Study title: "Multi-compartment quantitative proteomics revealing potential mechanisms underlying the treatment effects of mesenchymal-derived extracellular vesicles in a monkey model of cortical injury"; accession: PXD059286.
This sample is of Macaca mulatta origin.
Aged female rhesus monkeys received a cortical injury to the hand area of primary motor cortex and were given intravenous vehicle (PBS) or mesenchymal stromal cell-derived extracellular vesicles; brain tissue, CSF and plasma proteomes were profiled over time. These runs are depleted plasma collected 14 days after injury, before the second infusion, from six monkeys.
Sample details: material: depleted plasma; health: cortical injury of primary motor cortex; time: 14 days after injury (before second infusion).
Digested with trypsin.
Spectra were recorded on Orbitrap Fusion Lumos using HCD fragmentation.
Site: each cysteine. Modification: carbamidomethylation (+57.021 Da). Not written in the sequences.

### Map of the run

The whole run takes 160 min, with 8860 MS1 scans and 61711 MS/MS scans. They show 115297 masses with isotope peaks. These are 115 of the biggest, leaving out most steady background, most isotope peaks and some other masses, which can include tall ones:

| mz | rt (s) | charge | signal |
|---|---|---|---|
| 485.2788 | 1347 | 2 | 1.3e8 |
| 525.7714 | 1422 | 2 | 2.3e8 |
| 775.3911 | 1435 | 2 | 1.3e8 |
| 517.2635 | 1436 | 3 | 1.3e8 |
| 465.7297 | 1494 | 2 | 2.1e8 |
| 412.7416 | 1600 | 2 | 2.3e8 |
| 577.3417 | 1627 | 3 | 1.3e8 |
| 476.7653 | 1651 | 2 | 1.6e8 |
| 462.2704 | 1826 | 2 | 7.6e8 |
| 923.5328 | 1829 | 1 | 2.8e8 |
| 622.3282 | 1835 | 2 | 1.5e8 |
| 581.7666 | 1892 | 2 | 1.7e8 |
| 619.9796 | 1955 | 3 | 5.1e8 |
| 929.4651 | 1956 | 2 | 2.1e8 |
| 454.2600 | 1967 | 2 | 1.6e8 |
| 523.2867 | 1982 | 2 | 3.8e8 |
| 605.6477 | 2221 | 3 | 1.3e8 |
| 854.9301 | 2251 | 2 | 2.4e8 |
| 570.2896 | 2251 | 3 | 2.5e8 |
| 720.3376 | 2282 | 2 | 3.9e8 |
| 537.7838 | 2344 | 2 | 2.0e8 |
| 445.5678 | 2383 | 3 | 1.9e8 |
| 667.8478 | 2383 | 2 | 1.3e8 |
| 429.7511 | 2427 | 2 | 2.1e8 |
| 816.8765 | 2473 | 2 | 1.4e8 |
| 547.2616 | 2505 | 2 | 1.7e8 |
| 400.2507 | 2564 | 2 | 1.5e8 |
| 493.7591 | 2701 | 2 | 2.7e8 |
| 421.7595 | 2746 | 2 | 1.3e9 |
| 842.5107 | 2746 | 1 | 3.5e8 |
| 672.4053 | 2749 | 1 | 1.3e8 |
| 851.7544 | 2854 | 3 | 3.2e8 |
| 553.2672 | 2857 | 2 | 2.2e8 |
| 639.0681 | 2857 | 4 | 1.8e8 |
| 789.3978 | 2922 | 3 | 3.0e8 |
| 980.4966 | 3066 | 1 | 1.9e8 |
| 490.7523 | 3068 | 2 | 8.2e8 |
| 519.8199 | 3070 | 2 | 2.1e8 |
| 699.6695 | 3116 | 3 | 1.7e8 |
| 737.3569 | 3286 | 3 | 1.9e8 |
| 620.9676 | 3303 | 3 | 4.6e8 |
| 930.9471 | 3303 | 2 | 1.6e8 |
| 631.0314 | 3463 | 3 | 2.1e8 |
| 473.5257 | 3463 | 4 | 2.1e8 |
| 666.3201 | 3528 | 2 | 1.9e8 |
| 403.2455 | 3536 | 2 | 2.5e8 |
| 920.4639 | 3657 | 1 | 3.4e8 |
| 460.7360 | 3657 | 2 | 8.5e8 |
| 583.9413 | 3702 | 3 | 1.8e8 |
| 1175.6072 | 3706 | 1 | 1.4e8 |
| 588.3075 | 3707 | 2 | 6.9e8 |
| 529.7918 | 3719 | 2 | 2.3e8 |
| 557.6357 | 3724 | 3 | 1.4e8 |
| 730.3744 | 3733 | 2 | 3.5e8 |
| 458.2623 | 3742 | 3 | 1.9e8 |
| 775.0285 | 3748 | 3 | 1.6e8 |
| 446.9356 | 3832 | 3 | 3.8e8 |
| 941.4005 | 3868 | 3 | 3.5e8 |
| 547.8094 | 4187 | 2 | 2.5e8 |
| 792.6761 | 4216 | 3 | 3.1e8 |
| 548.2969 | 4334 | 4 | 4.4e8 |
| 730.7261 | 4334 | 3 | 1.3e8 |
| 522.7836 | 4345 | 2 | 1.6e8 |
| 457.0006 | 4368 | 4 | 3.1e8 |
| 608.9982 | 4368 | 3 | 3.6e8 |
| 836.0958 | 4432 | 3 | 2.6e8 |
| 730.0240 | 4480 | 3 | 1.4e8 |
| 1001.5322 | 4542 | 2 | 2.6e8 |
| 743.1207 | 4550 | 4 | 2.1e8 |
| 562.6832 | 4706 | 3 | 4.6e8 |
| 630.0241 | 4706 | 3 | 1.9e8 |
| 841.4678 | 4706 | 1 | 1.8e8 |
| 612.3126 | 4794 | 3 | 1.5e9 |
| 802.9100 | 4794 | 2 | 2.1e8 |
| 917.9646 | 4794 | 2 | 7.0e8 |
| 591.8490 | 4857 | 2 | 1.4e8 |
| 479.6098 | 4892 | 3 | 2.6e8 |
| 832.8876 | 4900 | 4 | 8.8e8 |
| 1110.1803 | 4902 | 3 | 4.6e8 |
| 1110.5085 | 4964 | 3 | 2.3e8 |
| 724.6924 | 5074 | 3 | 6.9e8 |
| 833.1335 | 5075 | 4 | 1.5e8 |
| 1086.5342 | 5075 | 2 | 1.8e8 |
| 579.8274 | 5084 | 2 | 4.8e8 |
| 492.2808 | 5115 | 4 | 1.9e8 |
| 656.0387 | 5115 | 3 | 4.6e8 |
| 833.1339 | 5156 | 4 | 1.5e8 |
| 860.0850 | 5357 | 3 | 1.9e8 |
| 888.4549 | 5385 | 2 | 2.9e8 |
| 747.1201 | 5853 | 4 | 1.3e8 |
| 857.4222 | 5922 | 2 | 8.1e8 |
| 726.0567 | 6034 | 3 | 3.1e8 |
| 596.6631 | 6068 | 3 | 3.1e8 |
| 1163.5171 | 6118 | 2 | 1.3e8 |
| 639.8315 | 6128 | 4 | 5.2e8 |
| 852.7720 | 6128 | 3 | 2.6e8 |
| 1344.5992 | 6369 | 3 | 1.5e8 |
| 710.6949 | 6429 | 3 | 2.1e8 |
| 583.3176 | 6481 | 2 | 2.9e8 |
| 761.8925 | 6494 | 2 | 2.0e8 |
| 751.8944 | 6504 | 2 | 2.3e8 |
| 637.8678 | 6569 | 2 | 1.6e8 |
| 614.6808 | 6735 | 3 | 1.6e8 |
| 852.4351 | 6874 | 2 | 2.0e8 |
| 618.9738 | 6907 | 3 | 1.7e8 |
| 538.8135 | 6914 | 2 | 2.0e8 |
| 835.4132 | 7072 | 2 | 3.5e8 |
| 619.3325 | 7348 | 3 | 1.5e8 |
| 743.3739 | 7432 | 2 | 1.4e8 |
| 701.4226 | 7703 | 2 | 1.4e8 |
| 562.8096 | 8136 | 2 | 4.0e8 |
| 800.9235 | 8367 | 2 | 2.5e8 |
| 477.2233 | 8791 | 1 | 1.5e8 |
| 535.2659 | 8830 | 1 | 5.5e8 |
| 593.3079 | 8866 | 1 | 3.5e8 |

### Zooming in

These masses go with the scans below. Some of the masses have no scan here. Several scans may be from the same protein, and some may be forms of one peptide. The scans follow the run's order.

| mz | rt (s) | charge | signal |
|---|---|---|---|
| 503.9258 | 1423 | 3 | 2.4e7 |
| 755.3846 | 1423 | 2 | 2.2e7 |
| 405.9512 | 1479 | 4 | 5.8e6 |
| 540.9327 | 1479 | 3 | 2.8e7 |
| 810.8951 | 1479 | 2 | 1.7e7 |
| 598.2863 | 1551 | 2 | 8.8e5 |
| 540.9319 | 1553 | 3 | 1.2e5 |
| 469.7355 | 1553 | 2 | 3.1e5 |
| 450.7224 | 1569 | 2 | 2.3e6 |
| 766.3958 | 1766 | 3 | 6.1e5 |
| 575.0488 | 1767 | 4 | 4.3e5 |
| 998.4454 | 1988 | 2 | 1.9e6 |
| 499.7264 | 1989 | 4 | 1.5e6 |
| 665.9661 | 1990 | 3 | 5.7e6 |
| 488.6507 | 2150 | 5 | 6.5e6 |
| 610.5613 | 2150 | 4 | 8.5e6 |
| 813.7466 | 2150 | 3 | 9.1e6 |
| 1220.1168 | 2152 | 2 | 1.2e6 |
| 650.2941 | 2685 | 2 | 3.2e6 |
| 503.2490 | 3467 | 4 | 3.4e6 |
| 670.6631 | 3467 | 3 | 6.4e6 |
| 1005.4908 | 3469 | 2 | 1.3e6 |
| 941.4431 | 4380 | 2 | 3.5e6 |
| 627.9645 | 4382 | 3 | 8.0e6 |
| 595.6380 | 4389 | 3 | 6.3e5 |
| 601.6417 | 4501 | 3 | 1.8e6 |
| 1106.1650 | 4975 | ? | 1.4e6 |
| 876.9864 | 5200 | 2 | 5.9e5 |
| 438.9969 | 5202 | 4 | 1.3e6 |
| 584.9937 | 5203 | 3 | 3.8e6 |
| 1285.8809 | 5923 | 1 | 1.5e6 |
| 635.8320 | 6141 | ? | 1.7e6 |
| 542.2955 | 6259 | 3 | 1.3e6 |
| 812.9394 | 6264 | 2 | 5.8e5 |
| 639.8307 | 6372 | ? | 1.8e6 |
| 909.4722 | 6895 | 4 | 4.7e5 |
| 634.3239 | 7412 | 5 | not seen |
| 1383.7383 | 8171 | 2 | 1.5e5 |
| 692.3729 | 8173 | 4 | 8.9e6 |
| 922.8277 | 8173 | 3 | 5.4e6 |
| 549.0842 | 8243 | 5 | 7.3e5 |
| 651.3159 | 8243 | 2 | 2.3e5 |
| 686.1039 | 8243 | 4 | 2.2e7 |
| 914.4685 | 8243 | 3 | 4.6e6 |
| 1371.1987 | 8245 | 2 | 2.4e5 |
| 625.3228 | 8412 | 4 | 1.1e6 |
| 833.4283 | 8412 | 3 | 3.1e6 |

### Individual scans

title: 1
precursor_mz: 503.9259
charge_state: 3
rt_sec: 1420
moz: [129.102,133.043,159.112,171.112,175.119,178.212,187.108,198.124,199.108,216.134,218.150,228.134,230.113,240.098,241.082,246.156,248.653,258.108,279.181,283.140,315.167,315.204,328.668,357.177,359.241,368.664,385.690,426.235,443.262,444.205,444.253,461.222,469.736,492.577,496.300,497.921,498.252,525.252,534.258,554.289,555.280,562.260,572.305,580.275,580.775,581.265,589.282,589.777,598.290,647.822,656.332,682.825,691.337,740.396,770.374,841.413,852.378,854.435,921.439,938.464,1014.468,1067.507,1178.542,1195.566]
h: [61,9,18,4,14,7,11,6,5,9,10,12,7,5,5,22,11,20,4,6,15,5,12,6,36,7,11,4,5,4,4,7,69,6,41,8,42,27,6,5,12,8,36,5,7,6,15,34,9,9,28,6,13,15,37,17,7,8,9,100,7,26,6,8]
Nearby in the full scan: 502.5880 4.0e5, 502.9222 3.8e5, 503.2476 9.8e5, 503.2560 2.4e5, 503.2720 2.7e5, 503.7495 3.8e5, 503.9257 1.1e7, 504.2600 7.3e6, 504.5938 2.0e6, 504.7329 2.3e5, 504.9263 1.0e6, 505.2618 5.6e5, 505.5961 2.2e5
What each peak is:
y1 +R	175.119
y2 +A	246.156
y3 +L	359.241
y4 +H	496.300
y4++	248.653
y5 +C	656.332
y5++	328.668
y6 +N	770.374
y6++	385.690
y7 +A	841.413
y8 +P	938.464
y8++	469.736
y9 +E	1067.507
y9++	534.258
y10 +Q	1195.566
y10++	598.290
y11++ +V	647.822
y12++ +S	691.337
b2 +KS	216.134
b3 +V	315.204
b4 +Q	443.262
b5 +E	572.305
b7 +PA	740.396
b8 +N	854.435
b9 +C	1014.468
y8-NH3	921.439
y8-NH3++	461.222
y9-H2O++	525.252
y10-NH3	1178.542
y10-H2O++	589.282
y10-NH3++	589.777
y12-NH3++	682.825
b2-H2O	198.124
b2-NH3	199.108
b4-NH3	426.235
b5-H2O	554.289
b5-NH3	555.280
parent-H2O+++	497.921
parent-NH3+++	498.252
internal SV-CO	159.112
internal SV	187.108
internal VQ	228.134
internal QE-CO	230.113
internal QE-H2O	240.098
internal QE	258.108
internal PAN	283.140
internal SVQ	315.167
internal VQE	357.177
C(cam) immonium	133.043
Potential peptides:
#1 KSVQEPANCHLAR, 99%

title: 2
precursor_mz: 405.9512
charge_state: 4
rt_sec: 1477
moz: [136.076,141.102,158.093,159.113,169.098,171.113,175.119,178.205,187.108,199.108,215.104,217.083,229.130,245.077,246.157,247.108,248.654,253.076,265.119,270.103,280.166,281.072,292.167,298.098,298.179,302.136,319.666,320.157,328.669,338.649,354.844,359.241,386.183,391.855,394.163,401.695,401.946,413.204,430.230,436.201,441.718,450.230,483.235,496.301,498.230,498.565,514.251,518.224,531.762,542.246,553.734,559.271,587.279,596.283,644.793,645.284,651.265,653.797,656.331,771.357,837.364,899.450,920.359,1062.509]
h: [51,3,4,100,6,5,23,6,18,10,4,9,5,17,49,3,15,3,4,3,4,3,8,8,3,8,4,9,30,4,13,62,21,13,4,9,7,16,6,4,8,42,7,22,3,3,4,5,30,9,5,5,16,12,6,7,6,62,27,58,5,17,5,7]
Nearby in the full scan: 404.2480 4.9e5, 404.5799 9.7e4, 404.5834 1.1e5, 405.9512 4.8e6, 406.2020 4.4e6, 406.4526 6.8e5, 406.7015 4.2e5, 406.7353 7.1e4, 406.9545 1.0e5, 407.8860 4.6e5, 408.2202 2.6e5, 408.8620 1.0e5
What each peak is:
y1 +R	175.119
y2 +A	246.157
y3 +L	359.241
y4 +H	496.301
y4++	248.654
y5 +C	656.331
y5++	328.669
y6 +D	771.357
y6++	386.183
y7 +K	899.450
y7++	450.230
y8 +Y	1062.509
y8++	531.762
y8+++	354.844
y9++ +E	596.283
y10++ +D	653.797
y10+++	436.201
y12+++ +SV	498.230
b4	430.230
b5 +E	559.271
b8++ +YKD	483.235
y1-NH3	158.093
y2-NH3	229.130
y5-NH3++	320.157
y7-NH3++	441.718
y9-H2O++	587.279
y10-H2O++	644.793
y10-NH3++	645.284
b2-NH3	199.108
b3-NH3	298.179
b4-NH3	413.204
b5-NH3	542.246
parent-NH3++++	401.695
internal SV-CO	159.113
internal SV-H2O	169.098
internal SV	187.108
internal VD	215.104
internal DE-CO	217.083
internal DE	245.077
internal CH-CO	270.103
internal YK	292.167
internal CH	298.098
internal SVD	302.136
Y immonium	136.076
parent-NH3++++ 13C	401.946
y12+++ 13C	498.565
Potential peptides:
#1 KSVDEYKDCHLAR, 99%

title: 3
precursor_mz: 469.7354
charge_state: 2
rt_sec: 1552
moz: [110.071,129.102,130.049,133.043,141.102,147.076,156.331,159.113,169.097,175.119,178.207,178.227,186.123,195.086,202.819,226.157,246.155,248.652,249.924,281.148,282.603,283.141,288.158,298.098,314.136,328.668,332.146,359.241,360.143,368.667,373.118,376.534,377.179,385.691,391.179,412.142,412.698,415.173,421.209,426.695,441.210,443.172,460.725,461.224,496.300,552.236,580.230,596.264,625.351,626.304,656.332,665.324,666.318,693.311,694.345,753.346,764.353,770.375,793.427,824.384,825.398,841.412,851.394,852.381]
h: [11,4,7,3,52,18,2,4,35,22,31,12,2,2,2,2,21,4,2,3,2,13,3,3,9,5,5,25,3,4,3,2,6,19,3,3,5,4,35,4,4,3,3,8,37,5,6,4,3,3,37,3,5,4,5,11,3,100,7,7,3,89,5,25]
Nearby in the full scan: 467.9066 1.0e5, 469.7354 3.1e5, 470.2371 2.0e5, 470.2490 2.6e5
Relative to scan 1, this peptide measures about 571.30 Da lighter. Shared peaks include scan 1's y3, y4, y4++, y5, y5++, y6, y6++ and y7. Shifted by that mass: scan 1's b7 to 169.097 (b2 here), b8 to 283.141 (b3 here), b9 to 443.172 (b4 here).
What each peak is:
y1 +R	175.119
y2 +A	246.155
y3 +L	359.241
y4 +H	496.300
y4++	248.652
y5 +C	656.332
y5++	328.668
y6 +N	770.375
y6++	385.691
y7 +A	841.412
y7++	421.209
b2 +PA	169.097
b3 +N	283.141
b4 +C	443.172
b5 +H	580.230
b6 +L	693.311
b7 +A	764.353
y6-NH3	753.346
y6-NH3++	377.179
y7-NH3	824.384
y7-NH3++	412.698
a2	141.102
a4	415.173
a5	552.236
a6	665.324
parent-NH3++	461.224
internal CH	298.098
internal NCH	412.142
H immonium	110.071
C(cam) immonium	133.043
Potential peptides:
#1 PANCHLAR, 99%

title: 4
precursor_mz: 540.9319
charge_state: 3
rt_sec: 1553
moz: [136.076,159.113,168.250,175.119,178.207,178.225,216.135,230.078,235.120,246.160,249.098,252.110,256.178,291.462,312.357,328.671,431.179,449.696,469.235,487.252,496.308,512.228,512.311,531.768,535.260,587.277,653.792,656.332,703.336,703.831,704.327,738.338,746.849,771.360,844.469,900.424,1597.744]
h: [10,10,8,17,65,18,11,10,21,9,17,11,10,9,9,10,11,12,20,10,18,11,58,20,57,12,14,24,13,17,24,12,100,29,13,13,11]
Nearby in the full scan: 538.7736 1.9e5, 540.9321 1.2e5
The same neutral mass as scan 2, in a different charge state. The peaks in common include scan 2's y1, y2, y4, y5, y5++, y6, y8++ and y10++.
What each peak is:
y1 +R	175.119
y2 +A	246.160
y4 +HL	496.308
y5 +C	656.332
y5++	328.671
y6 +D	771.360
y8++ +YK	531.768
y10++ +DE	653.792
y11++ +V	703.336
y12++ +S	746.849
b2 +KS	216.135
y9-H2O++	587.277
y12-NH3++	738.338
b6-H2O	704.327
parent-NH3+++	535.260
internal SVDE	431.179
Y immonium	136.076
Potential peptides:
#1 KSVDEYKDCHLAR, 99%

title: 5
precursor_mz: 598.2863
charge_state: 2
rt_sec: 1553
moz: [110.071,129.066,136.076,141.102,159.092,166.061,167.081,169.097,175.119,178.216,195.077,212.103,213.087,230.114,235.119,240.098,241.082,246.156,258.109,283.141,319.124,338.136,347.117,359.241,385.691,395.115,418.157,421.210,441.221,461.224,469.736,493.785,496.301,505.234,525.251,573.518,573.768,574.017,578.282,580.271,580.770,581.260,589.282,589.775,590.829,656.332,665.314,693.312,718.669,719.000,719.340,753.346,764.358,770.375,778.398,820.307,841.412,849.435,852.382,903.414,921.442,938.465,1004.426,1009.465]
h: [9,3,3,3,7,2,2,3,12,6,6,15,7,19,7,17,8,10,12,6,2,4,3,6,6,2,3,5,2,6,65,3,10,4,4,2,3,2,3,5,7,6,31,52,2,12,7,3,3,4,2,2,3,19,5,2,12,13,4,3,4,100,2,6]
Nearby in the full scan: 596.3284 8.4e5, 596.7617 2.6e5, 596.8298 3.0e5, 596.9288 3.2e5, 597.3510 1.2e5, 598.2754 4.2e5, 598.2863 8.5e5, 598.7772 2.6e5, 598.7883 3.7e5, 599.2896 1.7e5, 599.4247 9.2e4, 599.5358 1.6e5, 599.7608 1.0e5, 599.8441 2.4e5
Compared with scan 3, this peptide measures about 257.10 Da heavier. The two peak together, so the shorter may have broken off the longer in the ion source. The peaks in common include scan 3's y2, y3, y4, y5, y6, y6++, y7 and y7++.
What each peak is:
y1 +R	175.119
y2 +A	246.156
y3 +L	359.241
y4 +H	496.301
y5 +C	656.332
y6 +N	770.375
y6++	385.691
y7 +A	841.412
y7++	421.210
y8 +P	938.465
y8++	469.736
b2 +QE	258.109
y6-NH3	753.346
y8-NH3	921.442
y8-NH3++	461.224
y9-H2O++	525.251
b2-H2O	240.098
b2-NH3	241.082
b3-NH3	338.136
b7-NH3	820.307
b9-NH3	1004.426
a2	230.114
parent-H2O++	589.282
parent-NH3++	589.775
internal PA-CO	141.102
internal PA	169.097
internal PAN	283.141
internal PANCHL	693.312
H immonium	110.071
Potential peptides:
#1 QEPANCHLAR, 99%

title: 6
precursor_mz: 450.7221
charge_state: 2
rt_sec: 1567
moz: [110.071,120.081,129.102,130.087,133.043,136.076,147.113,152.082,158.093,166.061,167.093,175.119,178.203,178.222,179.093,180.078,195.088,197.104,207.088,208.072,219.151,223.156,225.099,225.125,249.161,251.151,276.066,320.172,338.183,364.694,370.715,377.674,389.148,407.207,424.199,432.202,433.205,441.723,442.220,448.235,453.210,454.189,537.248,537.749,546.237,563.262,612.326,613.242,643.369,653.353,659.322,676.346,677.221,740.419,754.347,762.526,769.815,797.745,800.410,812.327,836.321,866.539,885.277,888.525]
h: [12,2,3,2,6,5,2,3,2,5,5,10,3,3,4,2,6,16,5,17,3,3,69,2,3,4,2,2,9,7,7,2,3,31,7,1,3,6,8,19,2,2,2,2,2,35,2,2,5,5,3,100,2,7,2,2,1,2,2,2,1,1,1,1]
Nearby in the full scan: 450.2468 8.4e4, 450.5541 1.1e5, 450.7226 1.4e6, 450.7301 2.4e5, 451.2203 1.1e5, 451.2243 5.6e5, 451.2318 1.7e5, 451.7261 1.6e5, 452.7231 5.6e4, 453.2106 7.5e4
What each peak is:
y1 +R	175.119
y3 +CI	448.235
y4 +D	563.262
y5 +L	676.346
y6++ +H	407.207
b2 +SH	225.099
b3 +L	338.183
b4 +D	453.210
b5 +C	613.242
y1-NH3	158.093
y4-NH3	546.237
y5-NH3	659.322
b2-H2O	207.088
b3-H2O	320.172
a2	197.104
internal HL-CO	223.156
internal HL	251.151
internal DC	276.066
internal LDC	389.148
H immonium	110.071
C(cam) immonium	133.043
Potential peptides:
#1 SHLDCIR, 99%

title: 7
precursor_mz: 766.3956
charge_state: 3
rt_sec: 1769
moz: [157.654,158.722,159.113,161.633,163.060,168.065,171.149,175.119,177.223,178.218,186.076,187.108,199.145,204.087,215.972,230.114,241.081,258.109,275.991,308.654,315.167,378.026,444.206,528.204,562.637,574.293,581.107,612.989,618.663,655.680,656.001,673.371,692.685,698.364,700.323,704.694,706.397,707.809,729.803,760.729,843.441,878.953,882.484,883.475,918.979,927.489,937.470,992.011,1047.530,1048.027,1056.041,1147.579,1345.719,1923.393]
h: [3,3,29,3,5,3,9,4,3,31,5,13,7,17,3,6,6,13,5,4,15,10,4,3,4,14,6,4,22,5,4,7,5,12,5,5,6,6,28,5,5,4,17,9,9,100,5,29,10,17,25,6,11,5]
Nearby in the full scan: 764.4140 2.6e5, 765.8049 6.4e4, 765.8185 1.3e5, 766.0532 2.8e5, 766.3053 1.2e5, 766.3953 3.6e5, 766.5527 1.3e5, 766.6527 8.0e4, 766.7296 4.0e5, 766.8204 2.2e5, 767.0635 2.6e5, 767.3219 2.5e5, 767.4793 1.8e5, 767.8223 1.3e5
What each peak is:
y1 +R	175.119
y15++	843.441
y16++ +A	878.953
y17++ +P	927.489
y18++ +E	992.011
y19++ +Q	1056.041
b2 +SV	187.108
b3 +Q	315.167
b4 +E	444.206
y17-NH3++	918.979
y19-NH3++	1047.530
a2	159.113
parent-NH3+++	760.729
internal VV-CO	171.149
internal VV	199.145
internal QE-CO	230.114
internal QE	258.109
y19-NH3++ 13C	1048.027
Potential peptides:
#1 SVQEPANCHLARAPNHAVVAR, 90%

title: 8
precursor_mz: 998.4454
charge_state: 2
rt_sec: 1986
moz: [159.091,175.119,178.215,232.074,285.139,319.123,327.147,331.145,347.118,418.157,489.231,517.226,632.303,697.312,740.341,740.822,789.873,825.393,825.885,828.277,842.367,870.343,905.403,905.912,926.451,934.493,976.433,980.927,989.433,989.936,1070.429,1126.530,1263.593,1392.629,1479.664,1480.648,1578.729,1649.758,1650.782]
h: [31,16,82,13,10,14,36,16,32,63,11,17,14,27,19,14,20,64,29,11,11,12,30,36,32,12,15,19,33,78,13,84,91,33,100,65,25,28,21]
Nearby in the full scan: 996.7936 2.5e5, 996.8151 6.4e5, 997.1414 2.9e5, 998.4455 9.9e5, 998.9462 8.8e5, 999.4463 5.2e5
What each peak is:
y1 +R	175.119
y5	697.312
y6 +K	825.393
y7 +T	926.451
y9 +EA	1126.530
y10 +H	1263.593
y10++	632.303
y11 +E	1392.629
y12 +S	1479.664
y12++	740.341
y13 +V	1578.729
y13++	789.873
y14 +A	1649.758
y15++ +C	905.403
b2 +WC	347.118
b3 +A	418.157
b4 +V	517.226
b7 +SEH	870.343
b9 +EA	1070.429
a2	319.123
a4	489.231
parent-H2O++	989.433
parent-NH3++	989.936
internal CA	232.074
internal CAV	331.145
W immonium	159.091
y15++ 13C	905.912
Potential peptides:
#1 WCAVSEHEATKCQSFR, 99%

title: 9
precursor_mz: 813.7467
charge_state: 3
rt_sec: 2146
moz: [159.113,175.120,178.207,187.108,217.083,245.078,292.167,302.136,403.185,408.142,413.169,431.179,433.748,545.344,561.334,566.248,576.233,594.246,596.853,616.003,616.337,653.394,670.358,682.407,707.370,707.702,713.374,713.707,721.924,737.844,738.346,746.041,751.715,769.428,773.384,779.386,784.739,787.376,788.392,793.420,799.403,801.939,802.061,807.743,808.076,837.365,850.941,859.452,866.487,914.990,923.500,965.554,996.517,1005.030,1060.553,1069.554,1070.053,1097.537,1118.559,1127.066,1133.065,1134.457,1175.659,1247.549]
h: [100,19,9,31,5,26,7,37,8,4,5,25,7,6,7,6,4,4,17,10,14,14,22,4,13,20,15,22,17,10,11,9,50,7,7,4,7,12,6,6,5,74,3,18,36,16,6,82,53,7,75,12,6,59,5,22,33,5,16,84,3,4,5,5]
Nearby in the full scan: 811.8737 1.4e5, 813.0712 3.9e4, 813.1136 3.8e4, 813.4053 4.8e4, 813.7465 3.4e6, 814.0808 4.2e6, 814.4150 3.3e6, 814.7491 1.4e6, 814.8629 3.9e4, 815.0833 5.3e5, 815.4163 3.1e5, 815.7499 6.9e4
What each peak is:
y1 +R	175.120
y5	545.344
y6 +H	682.407
y7 +S	769.428
y8 +P	866.487
y8++	433.748
y9 +V	965.554
y10++ +R	561.334
y11++ +A	596.853
y12++ +L	653.394
y13++ +H	721.924
y14++ +C	801.939
y15++ +D	859.452
y16++ +K	923.500
y17++ +Y	1005.030
y18++ +E	1069.554
y18+++	713.374
y19++ +D	1127.066
y19+++	751.715
y20+++ +V	784.739
b2 +SV	187.108
b3 +D	302.136
b4 +E	431.179
b5 +Y	594.246
b7 +KD	837.365
b9 +CH	1134.457
b10 +L	1247.549
b12++ +AR	737.844
b13++ +V	787.376
b19++	1097.537
b20++ +A	1133.065
y11-NH3	1175.659
y14-NH3++	793.420
y15-NH3++	850.941
y16-NH3++	914.990
y17-NH3++	996.517
y18-H2O++	1060.553
y19-NH3++	1118.559
b4-H2O	413.169
b5-H2O	576.233
a2	159.113
a4	403.185
a5	566.248
parent-H2O+++	807.743
parent-NH3+++	808.076
internal DE-CO	217.083
internal DE	245.078
internal YK	292.167
internal DEY	408.142
y18+++ 13C	713.707
b12++ 13C	738.346
y18++ 13C	1070.053
Potential peptides:
#1 SVDEYKDCHLARVPSHTVVAR, 99%

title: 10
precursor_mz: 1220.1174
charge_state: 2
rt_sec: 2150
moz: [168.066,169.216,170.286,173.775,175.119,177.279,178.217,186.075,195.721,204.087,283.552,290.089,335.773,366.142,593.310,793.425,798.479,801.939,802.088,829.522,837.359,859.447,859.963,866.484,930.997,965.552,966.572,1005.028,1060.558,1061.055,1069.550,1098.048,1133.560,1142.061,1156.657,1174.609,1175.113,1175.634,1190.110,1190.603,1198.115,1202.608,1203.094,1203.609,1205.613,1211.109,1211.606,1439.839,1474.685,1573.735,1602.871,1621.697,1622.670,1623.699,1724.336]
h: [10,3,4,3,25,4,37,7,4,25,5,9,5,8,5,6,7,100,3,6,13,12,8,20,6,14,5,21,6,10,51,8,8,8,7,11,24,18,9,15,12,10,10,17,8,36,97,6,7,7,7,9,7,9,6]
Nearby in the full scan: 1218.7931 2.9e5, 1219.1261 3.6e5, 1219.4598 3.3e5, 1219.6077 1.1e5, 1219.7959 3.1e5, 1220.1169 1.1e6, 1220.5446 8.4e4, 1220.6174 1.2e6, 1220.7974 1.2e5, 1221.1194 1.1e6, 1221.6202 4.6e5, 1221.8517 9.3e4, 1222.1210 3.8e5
The same neutral mass as scan 9, in a different charge state and at about the same time. Recurring here: that scan's b7, y1, y8, y9, y14++, y15++, y17++ and y18++.
What each peak is:
y1 +R	175.119
y8	866.484
y9 +V	965.552
y14	1602.871
y14++	801.939
y15++ +D	859.447
y17++ +YK	1005.028
y18++ +E	1069.550
b7	837.359
b12	1474.685
b13 +V	1573.735
y14-NH3++	793.425
y18-H2O++	1060.558
y18-NH3++	1061.055
parent-H2O++	1211.109
parent-NH3++	1211.606
Potential peptides:
#1 SVDEYKDCHLARVPSHTVVAR, 90%

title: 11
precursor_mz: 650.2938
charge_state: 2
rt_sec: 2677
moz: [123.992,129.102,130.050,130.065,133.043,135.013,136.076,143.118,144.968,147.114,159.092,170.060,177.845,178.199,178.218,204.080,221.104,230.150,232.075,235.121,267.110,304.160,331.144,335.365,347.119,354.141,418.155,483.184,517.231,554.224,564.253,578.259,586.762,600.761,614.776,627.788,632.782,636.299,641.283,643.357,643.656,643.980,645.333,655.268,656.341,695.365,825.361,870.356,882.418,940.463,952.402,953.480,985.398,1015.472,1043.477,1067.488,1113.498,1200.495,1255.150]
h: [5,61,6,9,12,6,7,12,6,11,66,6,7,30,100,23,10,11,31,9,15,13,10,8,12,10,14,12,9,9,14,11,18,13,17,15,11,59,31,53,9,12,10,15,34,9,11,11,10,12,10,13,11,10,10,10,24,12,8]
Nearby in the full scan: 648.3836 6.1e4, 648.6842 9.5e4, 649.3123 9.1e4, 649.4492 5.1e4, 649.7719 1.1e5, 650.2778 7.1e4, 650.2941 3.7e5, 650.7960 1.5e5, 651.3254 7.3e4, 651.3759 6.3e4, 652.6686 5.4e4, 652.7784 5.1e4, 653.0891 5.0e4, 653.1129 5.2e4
Relative to scan 8, the neutral mass is about 696.30 Da lighter. Recurring here: that scan's b2, b3, b4 and b7. Shifted by that mass: scan 8's y7 to 230.150 (y2 here), y13 to 882.418 (y8 here).
What each peak is:
y1 +K	147.114
y2 +T(-h2o)	230.150
y8	882.418
y9 +A	953.480
y10 +C	1113.498
b2 +WC	347.119
b3 +A	418.155
b4 +V	517.231
b7 +SEH	870.356
y1-H2O	129.102
parent-H2O++	641.283
internal CAV	331.144
internal SEH	354.141
internal SEHE	483.184
C(cam) immonium	133.043
W immonium	159.092
Potential peptides:
#1 WCAVSEHEAT(-h2o)K, 55%
#2 WCAVSEHE(-h2o)ATK, 10%
#3 WCAVS(-h2o)EHEATK, 5%

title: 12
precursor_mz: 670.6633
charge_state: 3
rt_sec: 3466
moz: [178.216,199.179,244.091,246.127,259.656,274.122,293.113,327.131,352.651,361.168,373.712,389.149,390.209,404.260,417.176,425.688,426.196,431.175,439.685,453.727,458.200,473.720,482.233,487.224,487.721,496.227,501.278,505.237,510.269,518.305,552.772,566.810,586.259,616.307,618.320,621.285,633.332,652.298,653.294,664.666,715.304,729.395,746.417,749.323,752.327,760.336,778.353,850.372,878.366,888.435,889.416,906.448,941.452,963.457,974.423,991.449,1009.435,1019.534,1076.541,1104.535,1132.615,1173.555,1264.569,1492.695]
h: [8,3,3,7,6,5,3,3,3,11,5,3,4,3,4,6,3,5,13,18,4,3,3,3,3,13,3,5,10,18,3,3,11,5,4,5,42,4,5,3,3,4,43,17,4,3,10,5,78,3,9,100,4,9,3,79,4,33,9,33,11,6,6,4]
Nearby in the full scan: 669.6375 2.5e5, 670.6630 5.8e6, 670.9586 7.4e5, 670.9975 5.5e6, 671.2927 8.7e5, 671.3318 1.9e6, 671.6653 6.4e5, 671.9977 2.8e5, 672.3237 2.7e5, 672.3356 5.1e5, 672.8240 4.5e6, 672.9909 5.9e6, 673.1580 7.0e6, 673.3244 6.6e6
What each peak is:
y3 +TRK	404.260
y4 +N	518.305
y4++	259.656
y5 +D	633.332
y6 +L	746.417
y6++	373.712
y7 +C	906.448
y7++	453.727
y8 +L	1019.534
y8++	510.269
y9 +L	1132.615
y9++	566.810
b4	458.200
b5 +Q	586.259
b6 +Y	749.323
b7 +E	878.366
b7++	439.685
b8 +L	991.449
b8++	496.227
b9 +L	1104.535
b9++	552.772
b10 +C	1264.569
y4-NH3	501.278
y5-NH3	616.307
y6-NH3	729.395
y7-H2O	888.435
y7-NH3	889.416
b7-NH3++	431.175
b8-NH3	974.423
b8-H2O++	487.224
a7	850.372
a8	963.457
a9	1076.541
parent-H2O+++	664.666
internal DQ	244.091
internal LC-CO	246.127
internal LC	274.122
internal YE	293.113
internal CLD	389.149
Potential peptides:
#1 ADRDQYELLCLDNTRK, 99%

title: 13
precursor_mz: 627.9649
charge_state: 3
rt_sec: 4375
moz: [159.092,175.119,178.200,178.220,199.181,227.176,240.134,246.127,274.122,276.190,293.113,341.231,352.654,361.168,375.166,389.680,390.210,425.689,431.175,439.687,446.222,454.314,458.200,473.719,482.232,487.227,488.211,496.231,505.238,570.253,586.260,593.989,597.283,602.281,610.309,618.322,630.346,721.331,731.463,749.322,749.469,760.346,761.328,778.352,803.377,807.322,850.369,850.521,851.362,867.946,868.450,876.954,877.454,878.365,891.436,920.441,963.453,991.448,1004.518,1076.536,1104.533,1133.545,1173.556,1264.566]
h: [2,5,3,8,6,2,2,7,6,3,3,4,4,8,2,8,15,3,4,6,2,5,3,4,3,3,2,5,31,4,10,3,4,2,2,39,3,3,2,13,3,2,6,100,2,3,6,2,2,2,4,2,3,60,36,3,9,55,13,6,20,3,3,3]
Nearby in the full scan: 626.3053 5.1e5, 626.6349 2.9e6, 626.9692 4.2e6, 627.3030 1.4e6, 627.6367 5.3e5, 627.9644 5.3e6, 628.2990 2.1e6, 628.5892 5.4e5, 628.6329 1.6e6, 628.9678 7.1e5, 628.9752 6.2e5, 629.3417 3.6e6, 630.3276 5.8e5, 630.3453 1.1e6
Relative to scan 12, this peptide measures about 128.10 Da lighter. The peaks in common include that scan's b5, b6, b7, b7++, b8, b8++, b9 and b10. Shifted by that mass, divided by the ion's charge: that scan's y4 to 390.210 (y3 here), y5 to 505.238 (y4 here), y6 to 618.322 (y5 here), y7 to 778.352 (y6 here), y7++ to 389.680 (y6++ here).
What each peak is:
y1 +R	175.119
y3 +NT	390.210
y4 +D	505.238
y5 +L	618.322
y6 +C	778.352
y6++	389.680
y7 +L	891.436
y7++	446.222
y8 +L	1004.518
b4	458.200
b5 +Q	586.260
b6 +Y	749.322
b6++	375.166
b7 +E	878.365
b7++	439.687
b8 +L	991.448
b8++	496.231
b9 +L	1104.533
b10 +C	1264.566
y4-H2O	487.227
y4-NH3	488.211
y6-H2O	760.346
y6-NH3	761.328
b7-NH3++	431.175
a6	721.331
a7	850.369
a8	963.453
a9	1076.536
internal LL-CO	199.181
internal LL	227.176
internal LC-CO	246.127
internal LC	274.122
internal YE	293.113
Potential peptides:
#1 ADRDQYELLCLDNTR, 99%

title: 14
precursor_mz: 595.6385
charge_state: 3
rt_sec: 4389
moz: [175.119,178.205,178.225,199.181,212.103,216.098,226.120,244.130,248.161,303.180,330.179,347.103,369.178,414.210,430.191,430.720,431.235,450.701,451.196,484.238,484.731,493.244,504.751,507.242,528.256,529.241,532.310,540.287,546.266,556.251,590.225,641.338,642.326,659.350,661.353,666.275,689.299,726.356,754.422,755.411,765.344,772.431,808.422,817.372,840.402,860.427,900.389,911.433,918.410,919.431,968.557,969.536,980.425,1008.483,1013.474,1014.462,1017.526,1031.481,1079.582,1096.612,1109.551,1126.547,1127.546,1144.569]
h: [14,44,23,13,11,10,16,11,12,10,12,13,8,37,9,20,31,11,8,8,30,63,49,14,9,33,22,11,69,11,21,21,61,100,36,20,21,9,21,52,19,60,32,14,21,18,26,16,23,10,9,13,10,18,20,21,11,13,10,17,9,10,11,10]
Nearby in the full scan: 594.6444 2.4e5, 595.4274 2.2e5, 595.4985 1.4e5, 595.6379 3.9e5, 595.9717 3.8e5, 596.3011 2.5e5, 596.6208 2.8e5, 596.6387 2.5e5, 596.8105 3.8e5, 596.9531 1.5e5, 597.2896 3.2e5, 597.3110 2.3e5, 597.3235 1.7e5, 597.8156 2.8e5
What each peak is:
y1 +R	175.119
y2 +Q	303.180
y3 +Q	431.235
y4 +D	546.266
y5 +L	659.350
y5++	330.179
y6 +L	772.431
y8 +T(-h2o)L	968.557
y9 +Q	1096.612
b2 +DK	244.130
b4 +AD	430.191
b5 +C	590.225
b6 +V	689.299
b8 +QT(-h2o)	900.389
b8++	450.701
b9 +L	1013.474
b9++	507.242
b10 +L	1126.547
y3-NH3	414.210
y4-H2O	528.256
y4-NH3	529.241
y5-H2O	641.338
y5-NH3	642.326
y6-H2O	754.422
y6-NH3	755.411
y9-NH3	1079.582
b2-H2O	226.120
b10-NH3	1109.551
internal QT(-h2o)	212.103
internal ADC	347.103
b10 13C	1127.546
Potential peptides:
#1 DKADCVQT(-h2o)LLLDQQR, 85%

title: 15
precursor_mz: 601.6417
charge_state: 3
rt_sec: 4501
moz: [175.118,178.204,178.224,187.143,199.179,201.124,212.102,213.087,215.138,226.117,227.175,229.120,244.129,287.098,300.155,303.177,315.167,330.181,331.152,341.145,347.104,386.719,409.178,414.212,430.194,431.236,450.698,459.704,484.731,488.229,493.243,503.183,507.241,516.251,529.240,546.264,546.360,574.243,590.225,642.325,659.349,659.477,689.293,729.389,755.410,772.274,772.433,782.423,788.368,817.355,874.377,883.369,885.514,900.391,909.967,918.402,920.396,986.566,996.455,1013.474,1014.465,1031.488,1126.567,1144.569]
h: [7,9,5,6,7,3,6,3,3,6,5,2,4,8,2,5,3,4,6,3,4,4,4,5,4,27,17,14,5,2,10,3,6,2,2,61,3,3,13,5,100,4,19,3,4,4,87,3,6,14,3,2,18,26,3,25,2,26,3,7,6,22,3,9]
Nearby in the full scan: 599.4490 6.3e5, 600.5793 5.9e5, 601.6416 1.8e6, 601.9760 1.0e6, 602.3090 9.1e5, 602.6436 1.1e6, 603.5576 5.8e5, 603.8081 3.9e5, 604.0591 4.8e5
Compared with scan 14, the neutral mass is about 18.01 Da heavier. Shared peaks include that scan's b6, y1, y2, y3, y4, y5, y5++ and y6. Shifted by that mass, divided by the ion's charge: that scan's b8 to 918.402, b8++ to 459.704, b9 to 1031.488, b9++ to 516.251, b10 to 1144.569.
What each peak is:
y1 +R	175.118
y2 +Q	303.177
y3 +Q	431.236
y4 +D	546.264
y5 +L	659.349
y5++	330.181
y6 +L	772.433
y6++	386.719
y7 +L	885.514
y8 +T	986.566
b2 +DK	244.129
b3 +A	315.167
b4 +D	430.194
b5 +C	590.225
b6 +V	689.293
b7 +Q	817.355
b7++	409.178
b8 +T	918.402
b8++	459.704
b9 +L	1031.488
b9++	516.251
b10 +L	1144.569
y3-NH3	414.212
y4-NH3	529.240
y5-NH3	642.325
y6-NH3	755.410
b2-H2O	226.117
b5-NH3++	287.098
b8-H2O	900.391
b8-H2O++	450.698
b9-H2O	1013.474
b9-NH3	1014.465
b9-H2O++	507.241
b10-H2O	1126.567
internal TL-CO	187.143
internal LL-CO	199.179
internal LD-CO	201.124
internal TL	215.138
internal LL	227.175
internal LD	229.120
internal ADC	347.104
Potential peptides:
#1 DKADCVQTLLLDQQR, 99%

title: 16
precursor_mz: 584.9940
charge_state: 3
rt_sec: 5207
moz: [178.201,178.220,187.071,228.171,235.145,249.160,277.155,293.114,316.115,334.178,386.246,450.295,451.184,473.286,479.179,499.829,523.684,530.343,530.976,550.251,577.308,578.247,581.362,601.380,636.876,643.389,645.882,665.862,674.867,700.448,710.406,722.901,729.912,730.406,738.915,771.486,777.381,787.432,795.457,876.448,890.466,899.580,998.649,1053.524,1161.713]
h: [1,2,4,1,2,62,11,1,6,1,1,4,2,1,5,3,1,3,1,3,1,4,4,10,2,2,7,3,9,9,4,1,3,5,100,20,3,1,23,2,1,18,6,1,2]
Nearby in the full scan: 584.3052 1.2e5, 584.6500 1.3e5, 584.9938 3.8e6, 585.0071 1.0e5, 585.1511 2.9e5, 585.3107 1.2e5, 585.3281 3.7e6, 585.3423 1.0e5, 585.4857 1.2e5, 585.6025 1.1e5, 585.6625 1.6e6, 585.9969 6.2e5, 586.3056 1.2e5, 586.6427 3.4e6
What each peak is:
y4	530.343
y5 +A	601.380
y6 +V	700.448
y7 +A	771.486
y7++	386.246
y8 +K	899.580
y8++	450.295
y9 +V	998.649
y9++	499.829
y10 +Y	1161.713
y10++	581.362
y11++ +E	645.882
y12++ +E	710.406
y13++ +G	738.915
y14++ +L	795.457
b2 +YL	277.155
b3 +G	334.178
b9	1053.524
y11-H2O++	636.876
y13-H2O++	729.912
y13-NH3++	730.406
a2	249.160
internal GE	187.071
internal VK	228.171
internal EY	293.114
internal GEE	316.115
internal GEEY	479.179
Potential peptides:
#1 YLGEEYVKAVANLRK, 99%

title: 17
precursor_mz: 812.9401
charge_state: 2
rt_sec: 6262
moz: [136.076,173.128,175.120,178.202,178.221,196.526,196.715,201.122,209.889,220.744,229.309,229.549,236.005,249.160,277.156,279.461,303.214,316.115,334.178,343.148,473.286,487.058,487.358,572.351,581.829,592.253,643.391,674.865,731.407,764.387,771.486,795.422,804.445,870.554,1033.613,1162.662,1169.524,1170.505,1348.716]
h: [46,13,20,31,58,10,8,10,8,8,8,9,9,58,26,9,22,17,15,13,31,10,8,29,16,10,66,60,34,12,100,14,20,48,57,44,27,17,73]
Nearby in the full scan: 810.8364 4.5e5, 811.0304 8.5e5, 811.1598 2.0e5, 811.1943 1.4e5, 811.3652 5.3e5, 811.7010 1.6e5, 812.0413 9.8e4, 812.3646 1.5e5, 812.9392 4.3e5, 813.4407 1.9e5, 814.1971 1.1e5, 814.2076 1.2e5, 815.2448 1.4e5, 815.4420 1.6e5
Relative to scan 16, this peptide measures about 128.09 Da lighter. Recurring here: that scan's b2 and b3. Shifted by that mass: scan 16's y5 to 473.286 (y4 here), y6 to 572.351 (y5 here), y7 to 643.391 (y6 here), y8 to 771.486 (y7 here), y9 to 870.554 (y8 here).
What each peak is:
y1 +R	175.120
y4 +ANL	473.286
y5 +V	572.351
y6 +A	643.391
y7 +K	771.486
y8 +V	870.554
y9 +Y	1033.613
y10 +E	1162.662
y10++	581.829
y12 +GE	1348.716
y12++	674.865
y13++ +L	731.407
b2 +YL	277.156
b3 +G	334.178
a2	249.160
internal GEE	316.115
Y immonium	136.076
Potential peptides:
#1 YLGEEYVKAVANLR, 99%

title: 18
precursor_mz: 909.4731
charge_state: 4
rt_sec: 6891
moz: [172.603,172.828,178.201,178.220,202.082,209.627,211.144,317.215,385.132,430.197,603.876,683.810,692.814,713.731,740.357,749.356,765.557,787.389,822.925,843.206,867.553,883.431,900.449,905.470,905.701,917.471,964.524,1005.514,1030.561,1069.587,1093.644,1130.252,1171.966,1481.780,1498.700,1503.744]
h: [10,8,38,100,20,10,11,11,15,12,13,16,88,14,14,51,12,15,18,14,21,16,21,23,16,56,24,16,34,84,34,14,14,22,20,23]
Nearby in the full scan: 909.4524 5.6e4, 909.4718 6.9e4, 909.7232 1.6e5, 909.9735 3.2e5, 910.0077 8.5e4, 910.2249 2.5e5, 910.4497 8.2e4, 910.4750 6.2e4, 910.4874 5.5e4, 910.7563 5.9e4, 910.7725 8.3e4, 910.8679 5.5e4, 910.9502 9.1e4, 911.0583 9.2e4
What each peak is:
y7	867.553
y9 +PE	1093.644
y12 +CDL	1481.780
y13++ +Y	822.925
y16++ +GLL	964.524
y18++ +PI	1069.587
b3 +SCH	385.132
b13++	692.814
b14++ +I	749.356
b13-H2O++	683.810
b14-H2O++	740.357
internal IP	211.144
Potential peptides:
#1 SCHTGLGRSAGWNIPIGLLYCDLPEPRKPLEK, 90%

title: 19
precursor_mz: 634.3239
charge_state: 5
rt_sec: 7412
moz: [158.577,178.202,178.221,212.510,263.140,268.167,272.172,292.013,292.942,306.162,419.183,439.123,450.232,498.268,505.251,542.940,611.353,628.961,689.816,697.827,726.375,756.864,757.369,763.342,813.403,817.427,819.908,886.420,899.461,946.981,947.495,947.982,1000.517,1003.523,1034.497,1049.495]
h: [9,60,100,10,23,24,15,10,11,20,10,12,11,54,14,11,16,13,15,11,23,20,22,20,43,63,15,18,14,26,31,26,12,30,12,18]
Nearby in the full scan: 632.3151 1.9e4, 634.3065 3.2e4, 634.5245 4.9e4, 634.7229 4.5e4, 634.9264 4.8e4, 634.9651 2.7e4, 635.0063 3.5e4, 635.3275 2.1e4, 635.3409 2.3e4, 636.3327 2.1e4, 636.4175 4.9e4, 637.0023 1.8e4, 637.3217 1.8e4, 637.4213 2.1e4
What each peak is:
y2 +PR	272.172
y4 +PE	498.268
y5 +L	611.353
y6 +D	726.375
y7 +C	886.420
b14++	756.864
b15++ +I	813.403
b18++ +PIG	946.981
b19++ +L	1003.523
internal PIG	268.167
b14++ 13C	757.369
Potential peptides:
#1 KSCHTGLGRSAGWNIPIGLLYCDLPEPR, 90%

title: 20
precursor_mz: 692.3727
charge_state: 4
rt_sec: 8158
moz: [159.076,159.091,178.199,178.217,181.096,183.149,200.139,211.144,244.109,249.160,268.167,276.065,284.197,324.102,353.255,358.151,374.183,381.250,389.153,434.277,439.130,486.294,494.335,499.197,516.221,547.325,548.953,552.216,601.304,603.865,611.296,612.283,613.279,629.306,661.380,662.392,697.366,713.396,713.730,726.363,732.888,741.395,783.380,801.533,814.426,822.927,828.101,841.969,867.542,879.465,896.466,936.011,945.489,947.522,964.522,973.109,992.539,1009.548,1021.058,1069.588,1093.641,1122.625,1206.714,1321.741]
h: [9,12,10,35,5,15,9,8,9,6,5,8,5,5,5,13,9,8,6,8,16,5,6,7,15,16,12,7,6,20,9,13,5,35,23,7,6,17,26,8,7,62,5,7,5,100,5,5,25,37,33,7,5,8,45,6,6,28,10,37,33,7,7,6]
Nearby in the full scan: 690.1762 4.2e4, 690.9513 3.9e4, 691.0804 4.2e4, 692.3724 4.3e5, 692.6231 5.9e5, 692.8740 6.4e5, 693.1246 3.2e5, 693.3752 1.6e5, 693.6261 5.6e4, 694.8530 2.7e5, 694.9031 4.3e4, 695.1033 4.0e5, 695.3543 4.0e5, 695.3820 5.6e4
Relative to scan 18, this peptide measures about 868.40 Da lighter. Shared peaks include scan 18's y7, y9, y13++, y16++ and y18++.
What each peak is:
y4	486.294
y7 +PRK	867.542
y7++	434.277
y9 +PE	1093.641
y9++	547.325
y10 +L	1206.714
y10++	603.865
y11 +D	1321.741
y11++	661.380
y12++ +C	741.395
y13++ +Y	822.927
y13+++	548.953
y14++ +L	879.465
y15++ +L	936.011
y16++ +G	964.522
y17++ +I	1021.058
y18++ +P	1069.588
y18+++	713.396
b2 +SA	159.076
b5 +GWN	516.221
b6 +I	629.306
b7 +P	726.363
b9 +IG	896.466
b10 +L	1009.548
b11 +L	1122.625
y12-NH3++	732.888
b5-NH3	499.197
b6-H2O	611.296
b6-NH3	612.283
internal IP-CO	183.149
internal IP	211.144
internal GW	244.109
internal PIG	268.167
internal CD	276.065
internal IGL	284.197
internal YC	324.102
internal GWN	358.151
internal IPIG	381.250
internal YCD	439.130
internal PIGLL	494.335
internal LYCD	552.216
W immonium	159.091
y18+++ 13C	713.730
Potential peptides:
#1 SAGWNIPIGLLYCDLPEPRKPLEK, 99%

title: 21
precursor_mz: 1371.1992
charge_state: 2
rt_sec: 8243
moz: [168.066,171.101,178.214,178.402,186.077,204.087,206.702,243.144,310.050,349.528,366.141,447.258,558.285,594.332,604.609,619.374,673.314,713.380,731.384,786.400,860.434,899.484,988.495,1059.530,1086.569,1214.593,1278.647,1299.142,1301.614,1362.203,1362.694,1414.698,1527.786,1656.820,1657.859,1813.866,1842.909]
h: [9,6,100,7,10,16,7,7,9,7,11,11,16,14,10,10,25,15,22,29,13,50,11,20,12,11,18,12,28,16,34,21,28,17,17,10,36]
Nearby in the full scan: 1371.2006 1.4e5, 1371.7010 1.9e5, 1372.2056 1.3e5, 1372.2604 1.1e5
What each peak is:
y4	447.258
y5 +F	594.332
y6 +H	731.384
y7 +E	860.434
y8 +Q	988.495
y9 +A	1059.530
y11 +NQ	1301.614
y12 +L	1414.698
y13 +L	1527.786
y14 +E	1656.820
y15 +W	1842.909
b6	558.285
b7 +D	673.314
b8 +L	786.400
b9 +I	899.484
b11 +WE	1214.593
y6-H2O	713.380
parent-H2O++	1362.203
parent-NH3++	1362.694
internal GGK	243.144
Potential peptides:
#1 SVGGKEDLIWELLNQAQEHFGKDK, 99%

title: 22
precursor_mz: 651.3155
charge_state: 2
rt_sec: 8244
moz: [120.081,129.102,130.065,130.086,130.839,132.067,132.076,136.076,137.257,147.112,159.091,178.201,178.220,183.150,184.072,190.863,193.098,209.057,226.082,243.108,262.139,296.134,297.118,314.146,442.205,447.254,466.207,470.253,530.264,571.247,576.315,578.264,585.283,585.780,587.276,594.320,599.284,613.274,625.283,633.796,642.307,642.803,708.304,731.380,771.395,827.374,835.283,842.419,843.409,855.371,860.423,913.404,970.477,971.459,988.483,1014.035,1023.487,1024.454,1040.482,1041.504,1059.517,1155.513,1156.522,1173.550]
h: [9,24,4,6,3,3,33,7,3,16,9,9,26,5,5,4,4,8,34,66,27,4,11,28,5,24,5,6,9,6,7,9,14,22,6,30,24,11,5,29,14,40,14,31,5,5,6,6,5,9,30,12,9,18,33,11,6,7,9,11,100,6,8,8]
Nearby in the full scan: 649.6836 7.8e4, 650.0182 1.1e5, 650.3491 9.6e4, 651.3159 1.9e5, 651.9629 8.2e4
Relative to scan 21, this peptide measures about 1439.77 Da lighter. The two peak together, so the shorter may have broken off the longer in the ion source. The peaks in common include that scan's y4, y5, y6, y7, y8 and y9.
What each peak is:
y1 +K	147.112
y2 +D	262.139
y4 +GK	447.254
y5 +F	594.320
y6 +H	731.380
y7 +E	860.423
y8 +Q	988.483
y9 +A	1059.517
y9++	530.264
b2 +NQ	243.108
b3 +A	314.146
b4 +Q	442.205
b5 +E	571.247
b6 +H	708.304
b7 +F	855.371
b9 +GK	1040.482
b10 +D	1155.513
b10++	578.264
y1-H2O	129.102
y1-NH3	130.086
y5-H2O	576.315
y7-H2O	842.419
y8-H2O	970.477
y8-NH3	971.459
y9-H2O	1041.504
y10-H2O++	585.283
y10-NH3++	585.780
b2-NH3	226.082
b3-H2O	296.134
b3-NH3	297.118
a7	827.374
parent-H2O++	642.307
parent-NH3++	642.803
internal HFGK	470.253
F immonium	120.081
b10 13C	1156.522
Potential peptides:
#1 NQAQEHFGKDK, 99%

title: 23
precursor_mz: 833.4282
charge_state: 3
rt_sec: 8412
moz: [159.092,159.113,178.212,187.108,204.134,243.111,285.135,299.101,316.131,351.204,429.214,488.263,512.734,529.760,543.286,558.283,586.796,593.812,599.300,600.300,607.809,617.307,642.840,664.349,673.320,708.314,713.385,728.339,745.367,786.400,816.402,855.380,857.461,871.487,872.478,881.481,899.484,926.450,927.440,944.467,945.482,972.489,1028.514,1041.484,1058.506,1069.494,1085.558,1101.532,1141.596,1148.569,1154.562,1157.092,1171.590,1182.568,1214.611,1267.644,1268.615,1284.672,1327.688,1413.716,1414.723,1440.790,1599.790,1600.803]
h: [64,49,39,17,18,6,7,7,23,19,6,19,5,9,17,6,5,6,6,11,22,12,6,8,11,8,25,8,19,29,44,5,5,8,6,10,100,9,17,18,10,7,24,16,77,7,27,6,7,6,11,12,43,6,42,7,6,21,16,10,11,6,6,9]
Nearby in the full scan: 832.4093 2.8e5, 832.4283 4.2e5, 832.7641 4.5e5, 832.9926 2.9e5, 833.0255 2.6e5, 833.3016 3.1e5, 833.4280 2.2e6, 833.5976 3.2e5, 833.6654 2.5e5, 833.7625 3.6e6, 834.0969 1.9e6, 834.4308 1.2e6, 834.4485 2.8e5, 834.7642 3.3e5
Against scan 21, the neutral mass is about 243.12 Da lighter. Shared peaks include scan 21's b6, b7, b8, b9 and b11. Moved by the same mass: scan 21's y4 to 204.134 (y2 here), y5 to 351.204 (y3 here), y6 to 488.263 (y4 here), y7 to 617.307 (y5 here), y8 to 745.367 (y6 here).
What each peak is:
y2 +GK	204.134
y3 +F	351.204
y4 +H	488.263
y5 +E	617.307
y6 +Q	745.367
y7 +A	816.402
y8 +Q	944.467
y9 +N	1058.506
y9++	529.760
y10 +L	1171.590
y11 +L	1284.672
y11++	642.840
y12 +E	1413.716
y13 +W	1599.790
b2 +SV	187.108
b6	558.283
b7 +D	673.320
b8 +L	786.400
b9 +I	899.484
b10 +W	1085.558
b10++	543.286
b11 +E	1214.611
b11++	607.809
b12 +L	1327.688
b12++	664.349
b13 +L	1440.790
y5-H2O	599.300
y6-NH3	728.339
y8-H2O	926.450
y8-NH3	927.440
y9-NH3	1041.484
y10-NH3	1154.562
y11-NH3	1267.644
b9-H2O	881.481
a2	159.113
a9	871.487
internal NQ	243.111
internal HF	285.135
internal WE	316.131
internal IWE	429.214
W immonium	159.092
y12 13C	1414.723
y13 13C	1600.803
Potential peptides:
#1 SVGGKEDLIWELLNQAQEHFGK, 99%

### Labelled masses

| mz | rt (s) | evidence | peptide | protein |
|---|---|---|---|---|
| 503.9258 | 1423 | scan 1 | KSVQEPANCHLAR | a variant or close relative of Serotransferrin (A0A5K1UJL3) |
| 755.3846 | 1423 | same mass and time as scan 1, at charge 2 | KSVQEPANCHLAR | a variant or close relative of Serotransferrin (A0A5K1UJL3) |
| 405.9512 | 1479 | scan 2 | KSVDEYKDCHLAR | Serotransferrin (A0A5K1UJL3) |
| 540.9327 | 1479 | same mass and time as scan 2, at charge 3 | KSVDEYKDCHLAR | Serotransferrin (A0A5K1UJL3) |
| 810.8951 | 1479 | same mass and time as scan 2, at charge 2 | KSVDEYKDCHLAR | Serotransferrin (A0A5K1UJL3) |
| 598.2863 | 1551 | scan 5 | QEPANCHLAR | a variant or close relative of Serotransferrin (A0A5K1UJL3) |
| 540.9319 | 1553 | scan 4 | KSVDEYKDCHLAR | Serotransferrin (A0A5K1UJL3) |
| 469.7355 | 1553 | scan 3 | PANCHLAR | a variant or close relative of Serotransferrin (A0A5K1UJL3) |
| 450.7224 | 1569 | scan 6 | SHLDCIR | Serotransferrin (A0A5K1UJL3) |
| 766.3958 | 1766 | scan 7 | SVQEPANCHLARAPNHAVVAR | a variant or close relative of Serotransferrin (A0A5K1UJL3) |
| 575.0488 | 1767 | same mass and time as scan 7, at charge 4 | SVQEPANCHLARAPNHAVVAR | a variant or close relative of Serotransferrin (A0A5K1UJL3) |
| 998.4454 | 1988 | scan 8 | WCAVSEHEATKCQSFR | Serotransferrin (A0A5K1UJL3) |
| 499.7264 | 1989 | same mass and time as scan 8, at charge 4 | WCAVSEHEATKCQSFR | Serotransferrin (A0A5K1UJL3) |
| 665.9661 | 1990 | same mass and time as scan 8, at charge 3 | WCAVSEHEATKCQSFR | Serotransferrin (A0A5K1UJL3) |
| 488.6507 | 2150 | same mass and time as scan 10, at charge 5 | SVDEYKDCHLARVPSHTVVAR | Serotransferrin (A0A5K1UJL3) |
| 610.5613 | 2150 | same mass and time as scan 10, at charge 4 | SVDEYKDCHLARVPSHTVVAR | Serotransferrin (A0A5K1UJL3) |
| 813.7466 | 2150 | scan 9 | SVDEYKDCHLARVPSHTVVAR | Serotransferrin (A0A5K1UJL3) |
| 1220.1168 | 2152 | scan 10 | SVDEYKDCHLARVPSHTVVAR | Serotransferrin (A0A5K1UJL3) |
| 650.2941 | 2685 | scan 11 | WCAVSEHEAT(-h2o)K (uncertain) | Serotransferrin (A0A5K1UJL3), if the peptide is right |
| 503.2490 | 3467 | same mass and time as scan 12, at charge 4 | ADRDQYELLCLDNTRK | Serotransferrin (A0A5K1UJL3) |
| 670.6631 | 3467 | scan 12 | ADRDQYELLCLDNTRK | Serotransferrin (A0A5K1UJL3) |
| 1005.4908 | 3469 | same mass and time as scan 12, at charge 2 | ADRDQYELLCLDNTRK | Serotransferrin (A0A5K1UJL3) |
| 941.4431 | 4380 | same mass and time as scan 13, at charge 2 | ADRDQYELLCLDNTR | Serotransferrin (A0A5K1UJL3) |
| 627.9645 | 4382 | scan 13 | ADRDQYELLCLDNTR | Serotransferrin (A0A5K1UJL3) |
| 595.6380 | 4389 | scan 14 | DKADCVQT(-h2o)LLLDQQR | a variant or close relative of Serotransferrin (A0A5K1UJL3) |
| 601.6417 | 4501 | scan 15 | DKADCVQTLLLDQQR | a variant or close relative of Serotransferrin (A0A5K1UJL3) |
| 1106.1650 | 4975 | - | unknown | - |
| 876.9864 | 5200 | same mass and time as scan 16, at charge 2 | YLGEEYVKAVANLRK | a variant or close relative of Serotransferrin (A0A5K1UJL3) |
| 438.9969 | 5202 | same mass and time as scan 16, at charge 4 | YLGEEYVKAVANLRK | a variant or close relative of Serotransferrin (A0A5K1UJL3) |
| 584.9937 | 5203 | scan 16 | YLGEEYVKAVANLRK | a variant or close relative of Serotransferrin (A0A5K1UJL3) |
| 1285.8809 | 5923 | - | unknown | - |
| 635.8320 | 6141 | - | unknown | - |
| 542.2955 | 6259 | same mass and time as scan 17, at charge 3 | YLGEEYVKAVANLR | a variant or close relative of Serotransferrin (A0A5K1UJL3) |
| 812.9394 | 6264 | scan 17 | YLGEEYVKAVANLR | a variant or close relative of Serotransferrin (A0A5K1UJL3) |
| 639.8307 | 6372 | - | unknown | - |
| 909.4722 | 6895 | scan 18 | SCHTGLGRSAGWNIPIGLLYCDLPEPRKPLEK | Serotransferrin (A0A5K1UJL3) |
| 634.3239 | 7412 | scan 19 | KSCHTGLGRSAGWNIPIGLLYCDLPEPR | Serotransferrin (A0A5K1UJL3) |
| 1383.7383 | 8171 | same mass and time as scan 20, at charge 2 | SAGWNIPIGLLYCDLPEPRKPLEK | Serotransferrin (A0A5K1UJL3) |
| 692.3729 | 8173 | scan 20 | SAGWNIPIGLLYCDLPEPRKPLEK | Serotransferrin (A0A5K1UJL3) |
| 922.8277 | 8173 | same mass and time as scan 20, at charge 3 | SAGWNIPIGLLYCDLPEPRKPLEK | Serotransferrin (A0A5K1UJL3) |
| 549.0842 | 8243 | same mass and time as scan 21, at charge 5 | SVGGKEDLIWELLNQAQEHFGKDK | Serotransferrin (A0A5K1UJL3) |
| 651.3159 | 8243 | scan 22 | NQAQEHFGKDK | Serotransferrin (A0A5K1UJL3) |
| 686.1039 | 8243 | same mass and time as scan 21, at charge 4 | SVGGKEDLIWELLNQAQEHFGKDK | Serotransferrin (A0A5K1UJL3) |
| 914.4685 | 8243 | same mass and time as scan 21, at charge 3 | SVGGKEDLIWELLNQAQEHFGKDK | Serotransferrin (A0A5K1UJL3) |
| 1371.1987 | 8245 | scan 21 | SVGGKEDLIWELLNQAQEHFGKDK | Serotransferrin (A0A5K1UJL3) |
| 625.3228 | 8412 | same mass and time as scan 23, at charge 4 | SVGGKEDLIWELLNQAQEHFGK | Serotransferrin (A0A5K1UJL3) |
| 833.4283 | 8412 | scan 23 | SVGGKEDLIWELLNQAQEHFGK | Serotransferrin (A0A5K1UJL3) |

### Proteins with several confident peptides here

- Scans 1, 2, 3, 4, 5, 6, 7, 8, 9, 10, 12, 13, 14, 15, 16, 17, 18, 19, 20, 21, 22 and 23: 19 peptides of Serotransferrin (TF, A0A5K1UJL3) or of its close relatives. Scan 11 may belong here too.